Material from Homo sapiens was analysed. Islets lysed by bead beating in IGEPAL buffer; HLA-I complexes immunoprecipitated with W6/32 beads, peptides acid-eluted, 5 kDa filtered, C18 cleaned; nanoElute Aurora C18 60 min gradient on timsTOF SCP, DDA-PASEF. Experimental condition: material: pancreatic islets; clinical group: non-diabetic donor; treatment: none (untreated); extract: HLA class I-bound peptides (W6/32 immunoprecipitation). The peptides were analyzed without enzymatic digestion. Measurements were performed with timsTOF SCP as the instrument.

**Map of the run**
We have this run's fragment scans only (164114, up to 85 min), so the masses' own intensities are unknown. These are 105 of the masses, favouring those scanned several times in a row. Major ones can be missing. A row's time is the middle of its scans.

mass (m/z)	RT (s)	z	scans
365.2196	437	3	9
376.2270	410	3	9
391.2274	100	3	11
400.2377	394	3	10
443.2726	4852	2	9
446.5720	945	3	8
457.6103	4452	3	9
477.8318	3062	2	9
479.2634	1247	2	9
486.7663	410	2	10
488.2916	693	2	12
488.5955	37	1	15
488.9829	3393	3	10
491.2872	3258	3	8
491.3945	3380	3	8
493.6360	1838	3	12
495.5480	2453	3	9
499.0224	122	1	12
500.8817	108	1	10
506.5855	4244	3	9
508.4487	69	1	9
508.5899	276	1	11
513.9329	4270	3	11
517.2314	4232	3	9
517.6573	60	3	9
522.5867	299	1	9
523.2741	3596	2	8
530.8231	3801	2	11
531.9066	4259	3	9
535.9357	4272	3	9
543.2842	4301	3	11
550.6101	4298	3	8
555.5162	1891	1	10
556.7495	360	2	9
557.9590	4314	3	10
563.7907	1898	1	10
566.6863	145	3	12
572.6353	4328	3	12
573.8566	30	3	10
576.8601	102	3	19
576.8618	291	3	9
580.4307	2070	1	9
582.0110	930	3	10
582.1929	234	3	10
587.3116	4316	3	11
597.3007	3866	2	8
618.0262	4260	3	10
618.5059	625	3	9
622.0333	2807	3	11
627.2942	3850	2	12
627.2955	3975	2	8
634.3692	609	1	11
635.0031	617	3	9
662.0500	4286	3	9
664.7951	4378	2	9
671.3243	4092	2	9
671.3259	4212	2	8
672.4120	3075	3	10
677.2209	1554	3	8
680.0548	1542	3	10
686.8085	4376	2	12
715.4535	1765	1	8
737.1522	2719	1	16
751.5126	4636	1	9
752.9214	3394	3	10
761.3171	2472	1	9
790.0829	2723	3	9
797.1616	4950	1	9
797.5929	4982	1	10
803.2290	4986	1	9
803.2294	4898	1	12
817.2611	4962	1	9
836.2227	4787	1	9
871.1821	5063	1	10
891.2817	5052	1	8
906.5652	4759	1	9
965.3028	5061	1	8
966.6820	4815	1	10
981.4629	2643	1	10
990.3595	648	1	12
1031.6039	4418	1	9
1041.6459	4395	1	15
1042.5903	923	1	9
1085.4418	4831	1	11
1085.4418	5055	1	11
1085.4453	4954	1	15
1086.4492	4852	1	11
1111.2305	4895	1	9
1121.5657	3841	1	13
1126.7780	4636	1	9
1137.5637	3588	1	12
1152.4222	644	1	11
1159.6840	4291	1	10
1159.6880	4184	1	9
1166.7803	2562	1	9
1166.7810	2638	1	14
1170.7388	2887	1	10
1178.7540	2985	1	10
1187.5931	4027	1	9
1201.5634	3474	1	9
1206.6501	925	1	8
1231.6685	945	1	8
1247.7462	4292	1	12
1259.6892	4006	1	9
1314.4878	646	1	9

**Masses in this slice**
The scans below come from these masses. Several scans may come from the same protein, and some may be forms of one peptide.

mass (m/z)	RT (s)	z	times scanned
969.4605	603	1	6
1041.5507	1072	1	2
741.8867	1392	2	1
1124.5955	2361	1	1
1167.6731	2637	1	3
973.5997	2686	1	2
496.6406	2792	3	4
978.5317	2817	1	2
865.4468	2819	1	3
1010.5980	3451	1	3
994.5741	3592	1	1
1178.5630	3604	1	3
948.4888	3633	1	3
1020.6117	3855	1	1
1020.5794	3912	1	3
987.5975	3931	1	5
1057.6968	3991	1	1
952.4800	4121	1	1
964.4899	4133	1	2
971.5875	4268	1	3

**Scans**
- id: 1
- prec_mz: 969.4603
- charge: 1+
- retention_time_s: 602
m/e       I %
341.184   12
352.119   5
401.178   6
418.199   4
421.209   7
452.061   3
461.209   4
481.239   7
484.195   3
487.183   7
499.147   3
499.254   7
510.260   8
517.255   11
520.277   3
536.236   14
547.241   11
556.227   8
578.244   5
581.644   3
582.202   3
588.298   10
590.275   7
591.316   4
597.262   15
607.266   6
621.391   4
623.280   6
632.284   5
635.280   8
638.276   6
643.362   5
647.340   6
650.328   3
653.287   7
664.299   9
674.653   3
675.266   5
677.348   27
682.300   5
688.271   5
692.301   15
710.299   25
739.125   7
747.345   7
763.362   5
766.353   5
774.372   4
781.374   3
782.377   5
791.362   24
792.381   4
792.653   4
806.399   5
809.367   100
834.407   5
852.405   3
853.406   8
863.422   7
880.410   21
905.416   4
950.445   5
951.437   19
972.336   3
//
Labelled peaks: 677.348 y7, 806.399 y8 +E, 421.209 b3 +YEK, 536.236 b4 +D, 710.299 b6 +SS, 809.367 b7 +V, 880.410 b8 +A, 692.301 b6-H2O, 791.362 b7-H2O, 682.300 a6, 781.374 a7, 852.405 a8, 951.437 precursor-H2O, 418.199 int KDSS
Likeliest peptide: YEKDSSVAA (99%)

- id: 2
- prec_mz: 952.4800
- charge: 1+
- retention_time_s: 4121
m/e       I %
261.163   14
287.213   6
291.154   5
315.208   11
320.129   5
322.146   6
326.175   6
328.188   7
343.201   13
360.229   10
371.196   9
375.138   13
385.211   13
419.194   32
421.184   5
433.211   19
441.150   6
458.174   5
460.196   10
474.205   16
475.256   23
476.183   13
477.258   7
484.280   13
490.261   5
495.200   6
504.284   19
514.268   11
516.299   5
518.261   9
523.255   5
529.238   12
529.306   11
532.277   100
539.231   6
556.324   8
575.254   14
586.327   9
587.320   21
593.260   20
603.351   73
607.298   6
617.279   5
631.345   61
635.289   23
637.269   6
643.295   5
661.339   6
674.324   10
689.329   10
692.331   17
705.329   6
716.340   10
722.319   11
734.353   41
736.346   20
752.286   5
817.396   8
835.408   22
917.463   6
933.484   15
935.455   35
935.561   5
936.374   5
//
Labelled peaks: 322.146 y3 +CTV, 593.260 y6 +DGV, 692.331 y7 +V, 261.163 b2 +FL, 360.229 b3 +V, 475.256 b4 +D, 532.277 b5 +G, 631.345 b6 +V, 734.353 b7 +C, 835.408 b8 +T, 575.254 y6-H2O, 674.324 y7-H2O, 514.268 b5-H2O, 716.340 b7-H2O, 817.396 b8-H2O, 504.284 a5, 603.351 a6, 935.455 precursor-NH3, 328.188 int LVD, 371.196 int VDGV, 375.138 int DGVC, 385.211 int LVDG
Likeliest peptide: FLVDGVCTV (99%)

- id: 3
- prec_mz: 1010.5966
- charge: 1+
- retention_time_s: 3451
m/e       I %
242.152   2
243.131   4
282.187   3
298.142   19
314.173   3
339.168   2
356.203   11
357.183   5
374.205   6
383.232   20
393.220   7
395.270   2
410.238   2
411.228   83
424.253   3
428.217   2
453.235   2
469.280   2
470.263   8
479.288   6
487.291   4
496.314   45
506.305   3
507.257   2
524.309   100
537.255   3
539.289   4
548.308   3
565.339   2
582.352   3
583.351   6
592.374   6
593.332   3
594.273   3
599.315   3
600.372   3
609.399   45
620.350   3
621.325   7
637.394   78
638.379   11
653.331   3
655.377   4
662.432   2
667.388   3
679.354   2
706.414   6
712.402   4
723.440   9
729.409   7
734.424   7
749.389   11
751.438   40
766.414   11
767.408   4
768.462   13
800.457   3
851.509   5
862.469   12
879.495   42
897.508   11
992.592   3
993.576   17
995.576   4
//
Labelled peaks: 374.205 y3 +NQI, 487.291 y4 +I, 600.372 y5 +L, 729.409 y6 +E, 800.457 y7 +A, 897.508 y8 +P, 282.187 b3 +LPA, 411.228 b4 +E, 524.309 b5 +L, 637.394 b6 +I, 751.438 b7 +N, 879.495 b8 +Q, 242.152 y2-H2O, 469.280 y4-H2O, 470.263 y4-NH3, 583.351 y5-NH3, 712.402 y6-NH3, 393.220 b4-H2O, 506.305 b5-H2O, 734.424 b7-NH3, 862.469 b8-NH3, 383.232 a4, 496.314 a5, 609.399 a6, 723.440 a7, 851.509 a8, 992.592 precursor-H2O, 993.576 precursor-NH3, 243.131 int EL, 298.142 int PAE, 314.173 int AEL
Likeliest peptide: LPAELINQI (99%)

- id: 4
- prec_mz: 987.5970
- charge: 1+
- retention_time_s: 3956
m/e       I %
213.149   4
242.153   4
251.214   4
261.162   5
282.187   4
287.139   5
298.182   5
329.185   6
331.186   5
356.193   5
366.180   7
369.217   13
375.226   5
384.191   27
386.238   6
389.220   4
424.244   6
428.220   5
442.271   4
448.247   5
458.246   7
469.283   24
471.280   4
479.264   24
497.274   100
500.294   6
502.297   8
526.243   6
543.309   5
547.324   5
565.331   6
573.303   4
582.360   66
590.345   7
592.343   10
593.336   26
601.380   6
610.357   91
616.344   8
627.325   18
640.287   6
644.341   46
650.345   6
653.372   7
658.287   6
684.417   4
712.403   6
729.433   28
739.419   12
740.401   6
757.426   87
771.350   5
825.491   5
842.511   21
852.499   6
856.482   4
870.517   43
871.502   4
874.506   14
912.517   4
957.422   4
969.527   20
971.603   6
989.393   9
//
Labelled peaks: 874.506 y8, 282.187 b3 +LPA, 369.217 b4 +S, 497.274 b5 +Q, 610.357 b6 +I, 757.426 b7 +F, 870.517 b8 +I, 856.482 y8-H2O, 479.264 b5-H2O, 592.343 b6-H2O, 593.336 b6-NH3, 739.419 b7-H2O, 740.401 b7-NH3, 852.499 b8-H2O, 469.283 a5, 582.360 a6, 729.433 a7, 842.511 a8, 242.153 int QI, 261.162 int IF, 287.139 int ASQ, 329.185 int SQI, 384.191 int PASQ, 389.220 int QIF, 502.297 int QIFI, 644.341 int PASQIF
Likeliest peptide: LPASQIFIV (99%)

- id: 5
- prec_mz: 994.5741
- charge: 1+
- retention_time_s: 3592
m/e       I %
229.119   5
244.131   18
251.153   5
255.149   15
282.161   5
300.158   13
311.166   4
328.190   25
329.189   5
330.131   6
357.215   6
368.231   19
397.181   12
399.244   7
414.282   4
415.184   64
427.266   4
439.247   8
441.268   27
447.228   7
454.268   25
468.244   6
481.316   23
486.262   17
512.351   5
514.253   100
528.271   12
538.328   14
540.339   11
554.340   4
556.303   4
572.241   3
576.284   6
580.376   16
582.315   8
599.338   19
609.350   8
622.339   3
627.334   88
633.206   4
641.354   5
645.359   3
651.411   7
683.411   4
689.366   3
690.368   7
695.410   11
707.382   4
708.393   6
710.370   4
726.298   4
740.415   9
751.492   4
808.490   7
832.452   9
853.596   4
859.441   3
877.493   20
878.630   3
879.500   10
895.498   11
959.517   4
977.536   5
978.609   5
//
Labelled peaks: 255.149 y2 +HV, 368.231 y3 +I, 481.316 y4 +I, 580.376 y5 +V, 695.410 y6 +D, 808.490 y7 +I, 300.158 b3 +DAI, 415.184 b4 +D, 514.253 b5 +V, 627.334 b6 +I, 740.415 b7 +I, 877.493 b8 +H, 397.181 b4-H2O, 486.262 a5, 599.338 a6, 977.536 precursor-NH3, 229.119 int ID, 251.153 int IH, 328.190 int IDV, 441.268 int IDVI, 329.189 int IDV isotope
Likeliest peptide: DAIDVIIHV (99%)

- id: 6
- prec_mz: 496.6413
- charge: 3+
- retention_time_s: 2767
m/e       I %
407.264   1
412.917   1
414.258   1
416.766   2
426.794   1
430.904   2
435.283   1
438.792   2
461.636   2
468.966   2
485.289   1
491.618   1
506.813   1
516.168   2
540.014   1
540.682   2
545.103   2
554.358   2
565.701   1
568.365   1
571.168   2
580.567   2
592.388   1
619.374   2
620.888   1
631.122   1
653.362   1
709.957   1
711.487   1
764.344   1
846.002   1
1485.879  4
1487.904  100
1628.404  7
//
Labelled peaks: no ion series assigned
Likeliest peptide: no confident match

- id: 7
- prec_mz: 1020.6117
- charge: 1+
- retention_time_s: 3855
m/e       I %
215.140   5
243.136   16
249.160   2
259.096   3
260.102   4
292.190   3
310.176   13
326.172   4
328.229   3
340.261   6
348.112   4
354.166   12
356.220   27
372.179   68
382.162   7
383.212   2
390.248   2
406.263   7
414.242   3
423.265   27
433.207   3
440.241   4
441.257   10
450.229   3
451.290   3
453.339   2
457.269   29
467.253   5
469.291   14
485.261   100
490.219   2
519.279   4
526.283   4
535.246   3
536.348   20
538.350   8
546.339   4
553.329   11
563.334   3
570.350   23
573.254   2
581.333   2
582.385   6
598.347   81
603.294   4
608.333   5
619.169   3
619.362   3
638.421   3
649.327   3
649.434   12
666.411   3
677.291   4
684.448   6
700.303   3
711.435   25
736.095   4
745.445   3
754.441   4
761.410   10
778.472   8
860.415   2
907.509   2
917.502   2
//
Labelled peaks: 310.176 y2 +YK, 423.265 y3 +L, 536.348 y4 +L, 649.434 y5 +L, 778.472 y6 +E, 907.509 y7 +E, 243.136 b2 +IE, 372.179 b3 +E, 485.261 b4 +L, 598.347 b5 +L, 711.435 b6 +L, 467.253 b4-H2O, 215.140 a2, 457.269 a4, 570.350 a5, 259.096 int EE, 340.261 int LLL, 356.220 int ELL, 390.248 int LLY
Likeliest peptide: IEELLLYK (99%)

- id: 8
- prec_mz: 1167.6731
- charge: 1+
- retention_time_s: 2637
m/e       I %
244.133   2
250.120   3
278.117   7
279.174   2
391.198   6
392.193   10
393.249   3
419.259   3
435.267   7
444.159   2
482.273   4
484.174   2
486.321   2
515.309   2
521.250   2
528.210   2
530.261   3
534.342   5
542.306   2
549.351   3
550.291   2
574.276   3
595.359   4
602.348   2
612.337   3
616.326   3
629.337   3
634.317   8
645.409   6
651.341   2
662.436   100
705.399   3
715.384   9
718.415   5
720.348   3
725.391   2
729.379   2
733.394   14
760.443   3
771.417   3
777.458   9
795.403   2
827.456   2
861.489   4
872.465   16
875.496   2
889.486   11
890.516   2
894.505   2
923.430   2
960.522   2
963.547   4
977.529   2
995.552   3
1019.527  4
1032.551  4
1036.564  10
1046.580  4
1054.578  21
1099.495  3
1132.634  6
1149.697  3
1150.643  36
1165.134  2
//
Labelled peaks: 279.174 y2 +FL, 435.267 y3 +R, 534.342 y4 +V, 662.436 y5 +K, 777.458 y6 +D, 890.516 y7 +I, 278.117 b2 +NY, 391.198 b3 +I, 634.317 b5 +DK, 733.394 b6 +V, 889.486 b7 +R, 1036.564 b8 +F, 645.409 y5-NH3, 760.443 y6-NH3, 616.326 b5-H2O, 715.384 b6-H2O, 872.465 b7-NH3, 1019.527 b8-NH3, 250.120 a2, 705.399 a6, 861.489 a7, 1150.643 precursor-NH3, 244.133 int DK
Likeliest peptide: NYIDKVRFL (99%)

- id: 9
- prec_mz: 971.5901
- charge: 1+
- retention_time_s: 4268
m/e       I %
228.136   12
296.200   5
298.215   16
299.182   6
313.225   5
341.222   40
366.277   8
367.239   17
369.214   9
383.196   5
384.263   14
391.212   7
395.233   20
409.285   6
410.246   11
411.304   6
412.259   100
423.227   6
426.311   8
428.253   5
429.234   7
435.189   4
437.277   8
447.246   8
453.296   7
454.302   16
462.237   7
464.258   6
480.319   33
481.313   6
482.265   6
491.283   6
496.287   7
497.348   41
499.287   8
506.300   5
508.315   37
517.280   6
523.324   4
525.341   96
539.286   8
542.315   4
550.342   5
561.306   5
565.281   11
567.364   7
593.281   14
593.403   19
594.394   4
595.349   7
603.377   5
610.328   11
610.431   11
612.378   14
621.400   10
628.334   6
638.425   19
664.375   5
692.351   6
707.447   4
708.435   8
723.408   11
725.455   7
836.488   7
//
Labelled peaks: 447.246 y4, 298.215 b3 +ALL, 412.259 b4 +N, 525.341 b5 +I, 638.425 b6 +L, 725.455 b7 +S, 429.234 y4-H2O, 542.315 y5-H2O, 395.233 b4-NH3, 508.315 b5-NH3, 621.400 b6-NH3, 707.447 b7-H2O, 708.435 b7-NH3, 836.488 b8-H2O, 384.263 a4, 497.348 a5, 610.431 a6, 228.136 int LN, 341.222 int LLN, 428.253 int NILS, 454.302 int LLNI
Likeliest peptide: ALLNILSEV (85%) / LLNLAISDL (5%)
Different peptides fit this precursor.

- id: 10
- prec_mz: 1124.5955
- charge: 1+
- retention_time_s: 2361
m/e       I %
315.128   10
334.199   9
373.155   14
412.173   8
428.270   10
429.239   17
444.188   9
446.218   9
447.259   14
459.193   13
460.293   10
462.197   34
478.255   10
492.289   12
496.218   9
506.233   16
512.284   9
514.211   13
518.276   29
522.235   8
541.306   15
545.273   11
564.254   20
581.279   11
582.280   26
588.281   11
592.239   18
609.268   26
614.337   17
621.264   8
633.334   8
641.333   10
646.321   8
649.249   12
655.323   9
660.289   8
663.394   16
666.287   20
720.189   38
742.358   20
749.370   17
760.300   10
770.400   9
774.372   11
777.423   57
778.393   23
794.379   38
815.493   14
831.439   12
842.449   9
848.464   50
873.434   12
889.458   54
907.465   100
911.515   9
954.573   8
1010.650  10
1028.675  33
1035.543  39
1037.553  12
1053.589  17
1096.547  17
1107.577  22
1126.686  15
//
Labelled peaks: 663.394 y6, 777.423 y7 +N, 848.464 y8 +A, 462.197 b4, 609.268 b5 +F, 666.287 b6 +G, 794.379 b7 +K, 907.465 b8 +I, 1035.543 b9 +Q, 831.439 y8-NH3, 592.239 b5-NH3, 649.249 b6-NH3, 889.458 b8-H2O, 581.279 a5, 315.128 int EAN
Likeliest peptide: FEANFGKIQA (99%)

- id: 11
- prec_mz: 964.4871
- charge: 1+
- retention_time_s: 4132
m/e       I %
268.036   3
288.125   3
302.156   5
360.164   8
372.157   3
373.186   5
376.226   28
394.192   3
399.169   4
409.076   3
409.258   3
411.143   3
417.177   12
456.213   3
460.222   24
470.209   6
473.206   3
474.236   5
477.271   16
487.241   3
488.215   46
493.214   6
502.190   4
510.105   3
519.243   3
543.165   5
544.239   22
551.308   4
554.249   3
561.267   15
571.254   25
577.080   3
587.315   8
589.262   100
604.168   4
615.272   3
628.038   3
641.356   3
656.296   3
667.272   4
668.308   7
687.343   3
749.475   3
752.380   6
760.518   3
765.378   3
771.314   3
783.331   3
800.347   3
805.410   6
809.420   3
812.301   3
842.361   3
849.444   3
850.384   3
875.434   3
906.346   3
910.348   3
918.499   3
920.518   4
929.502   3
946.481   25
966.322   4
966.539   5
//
Labelled peaks: 376.226 y3 +PFI, 477.271 y4 +T, 752.380 y7 +FGA, 849.444 y8 +P, 360.164 b3 +DPF, 417.177 b4 +G, 488.215 b5 +A, 589.262 b6 +T, 587.315 y6-H2O, 399.169 b4-H2O, 470.209 b5-H2O, 571.254 b6-H2O, 668.308 b7-H2O, 460.222 a5, 561.267 a6, 946.481 precursor-H2O, 373.186 int PFGA, 474.236 int PFGAT
Likeliest peptide: DPFGATPFI (99%)

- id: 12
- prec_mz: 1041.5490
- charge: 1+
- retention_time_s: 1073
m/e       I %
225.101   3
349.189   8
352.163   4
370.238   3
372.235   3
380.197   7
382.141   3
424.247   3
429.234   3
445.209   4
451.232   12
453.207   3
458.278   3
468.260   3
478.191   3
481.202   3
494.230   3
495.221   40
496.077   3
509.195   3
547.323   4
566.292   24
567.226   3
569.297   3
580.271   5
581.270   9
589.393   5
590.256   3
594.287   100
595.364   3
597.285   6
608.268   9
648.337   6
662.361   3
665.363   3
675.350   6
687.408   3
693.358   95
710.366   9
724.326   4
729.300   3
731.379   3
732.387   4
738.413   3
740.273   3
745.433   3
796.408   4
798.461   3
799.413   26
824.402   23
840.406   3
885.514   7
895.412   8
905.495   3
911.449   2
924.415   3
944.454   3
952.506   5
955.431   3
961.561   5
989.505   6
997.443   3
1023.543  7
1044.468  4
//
Labelled peaks: 349.189 y3 +MKA, 547.323 y5 +VV, 662.361 y6 +D, 799.413 y7 +H, 380.197 b3 +IEH, 495.221 b4 +D, 594.287 b5 +V, 693.358 b6 +V, 824.402 b7 +M, 952.506 b8 +K, 911.449 y8-NH3, 675.350 b6-H2O, 566.292 a5, 665.363 a6, 796.408 a7, 1023.543 precursor-H2O, 352.163 int HDV, 382.141 int EHD, 445.209 int DVVM, 451.232 int HDVV, 458.278 int VVMK, 481.202 int EHDV
Likeliest peptide: IEHDVVMKA (99%)

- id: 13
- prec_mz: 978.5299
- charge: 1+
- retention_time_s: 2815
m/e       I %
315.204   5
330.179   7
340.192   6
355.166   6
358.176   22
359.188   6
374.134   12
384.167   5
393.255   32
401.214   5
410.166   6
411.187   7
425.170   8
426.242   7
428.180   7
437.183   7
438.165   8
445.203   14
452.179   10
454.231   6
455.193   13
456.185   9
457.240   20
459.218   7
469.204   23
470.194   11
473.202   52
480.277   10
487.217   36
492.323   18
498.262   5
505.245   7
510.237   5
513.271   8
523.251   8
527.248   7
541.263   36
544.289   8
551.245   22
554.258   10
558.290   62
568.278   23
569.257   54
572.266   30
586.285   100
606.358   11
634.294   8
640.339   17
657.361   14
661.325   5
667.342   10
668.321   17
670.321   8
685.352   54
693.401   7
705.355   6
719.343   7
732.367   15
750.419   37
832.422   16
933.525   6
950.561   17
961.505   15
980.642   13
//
Labelled peaks: 393.255 y3 +VFK, 492.323 y4 +V, 606.358 y5 +N, 693.401 y6 +S, 750.419 y7 +G, 487.217 b5, 586.285 b6 +V, 685.352 b7 +V, 832.422 b8 +F, 355.166 b4-H2O, 469.204 b5-H2O, 470.194 b5-NH3, 568.278 b6-H2O, 569.257 b6-NH3, 667.342 b7-H2O, 668.321 b7-NH3, 459.218 a5, 558.290 a6, 657.361 a7, 961.505 precursor-NH3, 358.176 int GSNV, 374.134 int DGSN
Likeliest peptide: LDGSNVVFK (99%)

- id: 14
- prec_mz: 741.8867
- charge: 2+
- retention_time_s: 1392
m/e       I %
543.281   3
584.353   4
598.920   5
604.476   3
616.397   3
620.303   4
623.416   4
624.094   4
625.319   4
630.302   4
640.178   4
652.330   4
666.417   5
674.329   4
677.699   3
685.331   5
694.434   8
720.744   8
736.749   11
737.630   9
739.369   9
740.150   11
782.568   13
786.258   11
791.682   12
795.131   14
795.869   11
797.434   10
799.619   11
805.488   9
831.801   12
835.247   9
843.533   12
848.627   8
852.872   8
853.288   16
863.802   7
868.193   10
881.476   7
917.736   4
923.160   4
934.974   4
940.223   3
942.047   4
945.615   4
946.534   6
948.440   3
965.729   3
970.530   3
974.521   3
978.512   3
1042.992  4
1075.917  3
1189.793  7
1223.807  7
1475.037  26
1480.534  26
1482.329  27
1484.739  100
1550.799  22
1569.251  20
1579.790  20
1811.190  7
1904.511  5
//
Labelled peaks: no ion series assigned
Likeliest peptide: no reliable match

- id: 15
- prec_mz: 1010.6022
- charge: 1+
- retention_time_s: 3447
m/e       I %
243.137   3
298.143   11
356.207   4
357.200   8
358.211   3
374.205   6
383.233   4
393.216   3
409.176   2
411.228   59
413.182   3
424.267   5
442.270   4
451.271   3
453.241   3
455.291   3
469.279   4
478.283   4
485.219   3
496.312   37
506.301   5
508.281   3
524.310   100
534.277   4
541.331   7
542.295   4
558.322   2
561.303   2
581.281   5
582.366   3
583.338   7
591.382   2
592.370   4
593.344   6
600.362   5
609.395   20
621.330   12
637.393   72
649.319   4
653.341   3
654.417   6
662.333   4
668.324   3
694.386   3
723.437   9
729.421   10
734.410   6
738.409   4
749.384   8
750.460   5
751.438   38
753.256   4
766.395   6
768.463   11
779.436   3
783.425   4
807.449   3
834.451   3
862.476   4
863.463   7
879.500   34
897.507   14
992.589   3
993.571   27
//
Same precursor as scan 3 and at about the same time. Recurring here: that scan's b4, b5, b6, b7, b8, y3, y6 and y8.
Labelled peaks: 374.205 y3 +NQI, 729.421 y6 +ELI, 897.507 y8 +PA, 411.228 b4, 524.310 b5 +L, 637.393 b6 +I, 751.438 b7 +N, 879.500 b8 +Q, 469.279 y4-H2O, 583.338 y5-NH3, 783.425 y7-NH3, 393.216 b4-H2O, 506.301 b5-H2O, 734.410 b7-NH3, 862.476 b8-NH3, 383.233 a4, 496.312 a5, 609.395 a6, 723.437 a7, 992.589 precursor-H2O, 993.571 precursor-NH3, 243.137 int EL, 298.143 int PAE
Likeliest peptide: LPAELINQI (99%)

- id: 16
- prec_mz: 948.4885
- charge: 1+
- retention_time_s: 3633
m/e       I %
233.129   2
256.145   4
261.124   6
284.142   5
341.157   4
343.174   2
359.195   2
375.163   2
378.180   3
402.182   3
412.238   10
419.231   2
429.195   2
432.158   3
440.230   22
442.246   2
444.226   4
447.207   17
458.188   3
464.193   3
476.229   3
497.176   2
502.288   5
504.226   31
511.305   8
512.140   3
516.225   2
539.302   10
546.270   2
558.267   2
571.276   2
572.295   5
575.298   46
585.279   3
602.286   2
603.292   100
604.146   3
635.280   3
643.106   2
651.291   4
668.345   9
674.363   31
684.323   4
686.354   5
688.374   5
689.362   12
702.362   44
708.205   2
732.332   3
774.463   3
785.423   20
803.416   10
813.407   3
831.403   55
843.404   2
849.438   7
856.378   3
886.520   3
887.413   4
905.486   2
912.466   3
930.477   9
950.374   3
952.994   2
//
Labelled peaks: 502.288 y5, 688.374 y6 +W, 785.423 y7 +P, 261.124 b2 +YP, 447.207 b3 +W, 504.226 b4 +G, 603.292 b5 +V, 702.362 b6 +V, 831.403 b7 +E, 585.279 b5-H2O, 813.407 b7-H2O, 233.129 a2, 476.229 a4, 575.298 a5, 674.363 a6, 803.416 a7, 930.477 precursor-H2O, 256.145 int PW-CO, 284.142 int PW, 341.157 int PWG, 343.174 int WGV, 440.230 int PWGV, 442.246 int WGVV, 539.302 int PWGVV, 668.345 int PWGVVE
Likeliest peptide: YPWGVVEV (99%)

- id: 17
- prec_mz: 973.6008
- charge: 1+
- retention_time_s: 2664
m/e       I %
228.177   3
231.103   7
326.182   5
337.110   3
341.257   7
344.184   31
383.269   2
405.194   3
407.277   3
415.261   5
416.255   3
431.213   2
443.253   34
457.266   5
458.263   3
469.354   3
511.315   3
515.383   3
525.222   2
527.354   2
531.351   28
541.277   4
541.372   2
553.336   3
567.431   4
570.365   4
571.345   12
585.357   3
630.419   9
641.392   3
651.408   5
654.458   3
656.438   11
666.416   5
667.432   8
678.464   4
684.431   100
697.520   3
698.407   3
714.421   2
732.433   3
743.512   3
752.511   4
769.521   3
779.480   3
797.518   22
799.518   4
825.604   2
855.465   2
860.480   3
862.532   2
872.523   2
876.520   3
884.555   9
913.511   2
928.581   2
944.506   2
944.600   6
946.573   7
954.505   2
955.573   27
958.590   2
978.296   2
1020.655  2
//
Labelled peaks: 531.351 y5, 630.419 y6 +V, 743.512 y7 +I, 872.523 y8 +E, 231.103 b2 +TE, 344.184 b3 +I, 443.253 b4 +V, 571.345 b5 +K, 684.431 b6 +I, 797.518 b7 +L, 884.555 b8 +S, 553.336 b5-H2O, 666.416 b6-H2O, 415.261 a4, 656.438 a6, 769.521 a7, 955.573 precursor-H2O, 341.257 int IVK
Likeliest peptide: TEIVKILSA (99%)

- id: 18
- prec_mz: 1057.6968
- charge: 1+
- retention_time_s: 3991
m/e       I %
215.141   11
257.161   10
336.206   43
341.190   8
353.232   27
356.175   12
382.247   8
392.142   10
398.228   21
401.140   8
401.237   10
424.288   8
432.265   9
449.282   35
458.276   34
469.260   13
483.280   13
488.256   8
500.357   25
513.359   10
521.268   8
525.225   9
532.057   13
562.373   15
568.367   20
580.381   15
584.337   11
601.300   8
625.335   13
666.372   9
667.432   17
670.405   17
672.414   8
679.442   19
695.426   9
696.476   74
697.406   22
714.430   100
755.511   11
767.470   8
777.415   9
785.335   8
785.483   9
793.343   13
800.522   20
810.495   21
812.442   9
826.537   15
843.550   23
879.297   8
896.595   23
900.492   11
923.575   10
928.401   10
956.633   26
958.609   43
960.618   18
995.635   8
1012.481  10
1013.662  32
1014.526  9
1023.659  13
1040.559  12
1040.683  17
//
Labelled peaks: 500.357 y4, 696.476 y6 +PV, 843.550 y7 +F, 956.633 y8 +L, 215.141 b2 +TL, 714.430 b6, 679.442 y6-NH3, 697.406 b6-NH3, 810.495 b7-NH3, 923.575 b8-NH3, 353.232 int PVR
Likeliest peptide: TLFPVRLLV (99%)

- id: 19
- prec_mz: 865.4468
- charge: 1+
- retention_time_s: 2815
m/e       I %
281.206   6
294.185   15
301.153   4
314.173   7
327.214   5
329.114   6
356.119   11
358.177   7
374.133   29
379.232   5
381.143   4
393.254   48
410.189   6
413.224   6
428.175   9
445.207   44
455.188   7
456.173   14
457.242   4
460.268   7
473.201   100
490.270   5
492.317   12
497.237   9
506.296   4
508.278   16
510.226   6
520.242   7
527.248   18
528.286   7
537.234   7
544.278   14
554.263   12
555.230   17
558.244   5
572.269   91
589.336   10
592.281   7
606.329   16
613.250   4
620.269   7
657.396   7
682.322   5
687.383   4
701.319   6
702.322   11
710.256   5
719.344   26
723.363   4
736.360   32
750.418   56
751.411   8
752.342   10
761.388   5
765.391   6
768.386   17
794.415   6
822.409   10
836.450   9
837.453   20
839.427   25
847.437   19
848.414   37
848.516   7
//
Relative to scan 13, this peptide measures about 113.08 Da lighter. The peaks in common include scan 13's y3, y4 and y7. Moved by the same mass: scan 13's b5 to 374.133 (b4 here), b6 to 473.201 (b5 here), b7 to 572.269 (b6 here), b8 to 719.344 (b7 here).
Labelled peaks: 294.185 y2 +FK, 393.254 y3 +V, 492.317 y4 +V, 750.418 y7 +GSN, 374.133 b4, 473.201 b5 +V, 572.269 b6 +V, 719.344 b7 +F, 589.336 y5-NH3, 356.119 b4-H2O, 455.188 b5-H2O, 456.173 b5-NH3, 554.263 b6-H2O, 555.230 b6-NH3, 701.319 b7-H2O, 702.322 b7-NH3, 445.207 a5, 544.278 a6, 847.437 precursor-H2O, 848.414 precursor-NH3, 301.153 int SNV, 358.177 int GSNV, 751.411 y7 isotope
Likeliest peptide: DGSNVVFK (99%)

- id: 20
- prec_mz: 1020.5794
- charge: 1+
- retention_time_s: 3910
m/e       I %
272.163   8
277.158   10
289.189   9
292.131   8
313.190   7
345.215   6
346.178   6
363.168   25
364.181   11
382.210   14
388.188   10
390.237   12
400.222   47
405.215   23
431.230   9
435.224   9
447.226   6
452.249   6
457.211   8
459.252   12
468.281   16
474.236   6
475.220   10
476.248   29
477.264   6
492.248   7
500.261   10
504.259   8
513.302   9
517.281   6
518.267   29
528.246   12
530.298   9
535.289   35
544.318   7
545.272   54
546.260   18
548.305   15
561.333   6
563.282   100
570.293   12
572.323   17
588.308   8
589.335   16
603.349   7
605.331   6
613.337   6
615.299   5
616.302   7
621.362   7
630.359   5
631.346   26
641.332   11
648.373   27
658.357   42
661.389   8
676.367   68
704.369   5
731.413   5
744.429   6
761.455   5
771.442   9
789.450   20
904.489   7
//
Labelled peaks: 345.215 y3 +INV, 621.362 y5 +YL, 272.163 b3 +SLA, 400.222 b4 +Q, 563.282 b5 +Y, 676.367 b6 +L, 789.450 b7 +I, 382.210 b4-H2O, 545.272 b5-H2O, 546.260 b5-NH3, 658.357 b6-H2O, 771.442 b7-H2O, 535.289 a5, 648.373 a6, 761.455 a7, 277.158 int YL, 292.131 int QY, 313.190 int LAQ, 363.168 int AQY, 390.237 int YLI, 405.215 int QYL, 476.248 int LAQY
Likeliest peptide: SLAQYLINV (99%)

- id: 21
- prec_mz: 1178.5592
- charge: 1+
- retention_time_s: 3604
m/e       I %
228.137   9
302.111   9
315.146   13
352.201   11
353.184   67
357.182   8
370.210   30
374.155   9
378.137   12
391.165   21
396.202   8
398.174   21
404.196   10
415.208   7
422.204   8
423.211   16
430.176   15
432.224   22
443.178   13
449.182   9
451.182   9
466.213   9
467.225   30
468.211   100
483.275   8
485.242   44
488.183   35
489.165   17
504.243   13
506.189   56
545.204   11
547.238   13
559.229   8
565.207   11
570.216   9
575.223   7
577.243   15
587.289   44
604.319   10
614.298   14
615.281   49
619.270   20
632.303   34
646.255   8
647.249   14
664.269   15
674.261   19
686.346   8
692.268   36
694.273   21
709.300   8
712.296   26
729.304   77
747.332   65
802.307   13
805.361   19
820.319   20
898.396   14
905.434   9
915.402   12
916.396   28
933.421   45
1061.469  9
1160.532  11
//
Labelled peaks: 432.224 y3 +WQV, 370.210 b3 +QLQ, 485.242 b4 +D, 632.303 b5 +F, 747.332 b6 +D, 933.421 b7 +W, 1061.469 b8 +Q, 228.137 y2-H2O, 467.225 b4-H2O, 468.211 b4-NH3, 614.298 b5-H2O, 615.281 b5-NH3, 915.402 b7-H2O, 916.396 b7-NH3, 1160.532 precursor-H2O, 302.111 int DW, 315.146 int WQ, 357.182 int LQD, 391.165 int QDF, 430.176 int DWQ, 449.182 int FDW, 504.243 int LQDF, 506.189 int QDFD, 577.243 int FDWQ
Likeliest peptide: QLQDFDWQV (99%)

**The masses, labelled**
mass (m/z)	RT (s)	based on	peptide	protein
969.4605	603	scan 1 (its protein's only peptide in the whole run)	YEKDSSVAA	NUDT21 (rests on one peptide)
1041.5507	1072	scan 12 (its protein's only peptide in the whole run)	IEHDVVMKA	C19orf53 (rests on one peptide)
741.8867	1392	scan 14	unknown	-
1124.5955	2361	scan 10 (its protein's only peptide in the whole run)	FEANFGKIQA	MTERF2 (rests on one peptide)
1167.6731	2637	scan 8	NYIDKVRFL	VIM
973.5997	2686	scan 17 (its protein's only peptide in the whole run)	TEIVKILSA	DIAPH2 (rests on one peptide)
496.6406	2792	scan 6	unknown	-
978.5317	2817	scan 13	LDGSNVVFK	PFDN6
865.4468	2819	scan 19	DGSNVVFK	PFDN6
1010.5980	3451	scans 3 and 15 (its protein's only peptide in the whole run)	LPAELINQI	NACC1 (rests on one peptide)
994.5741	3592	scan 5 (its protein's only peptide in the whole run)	DAIDVIIHV	TRHDE (rests on one peptide)
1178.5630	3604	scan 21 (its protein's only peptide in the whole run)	QLQDFDWQV	COMMD8 (rests on one peptide)
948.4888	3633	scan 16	YPWGVVEV	SEPTIN2
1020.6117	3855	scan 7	IEELLLYK	RPRD2
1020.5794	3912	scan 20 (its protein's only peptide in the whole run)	SLAQYLINV	PCBP2 (rests on one peptide)
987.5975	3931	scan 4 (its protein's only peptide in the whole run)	LPASQIFIV	PITPNM3 (rests on one peptide)
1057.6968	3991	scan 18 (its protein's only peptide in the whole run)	TLFPVRLLV	LPCAT1 (rests on one peptide)
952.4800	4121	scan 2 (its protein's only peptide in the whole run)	FLVDGVCTV	SPART (rests on one peptide)
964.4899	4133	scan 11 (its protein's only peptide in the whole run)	DPFGATPFI	DGKH (rests on one peptide)
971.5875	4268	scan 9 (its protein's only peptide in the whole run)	ALLNILSEV	UBA6 (rests on one peptide)

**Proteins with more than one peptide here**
- Scans 13 and 19: 2 peptides of Prefoldin subunit 6 (PFDN6, O15212). These scans cover residues 50-58 of its 129 residues.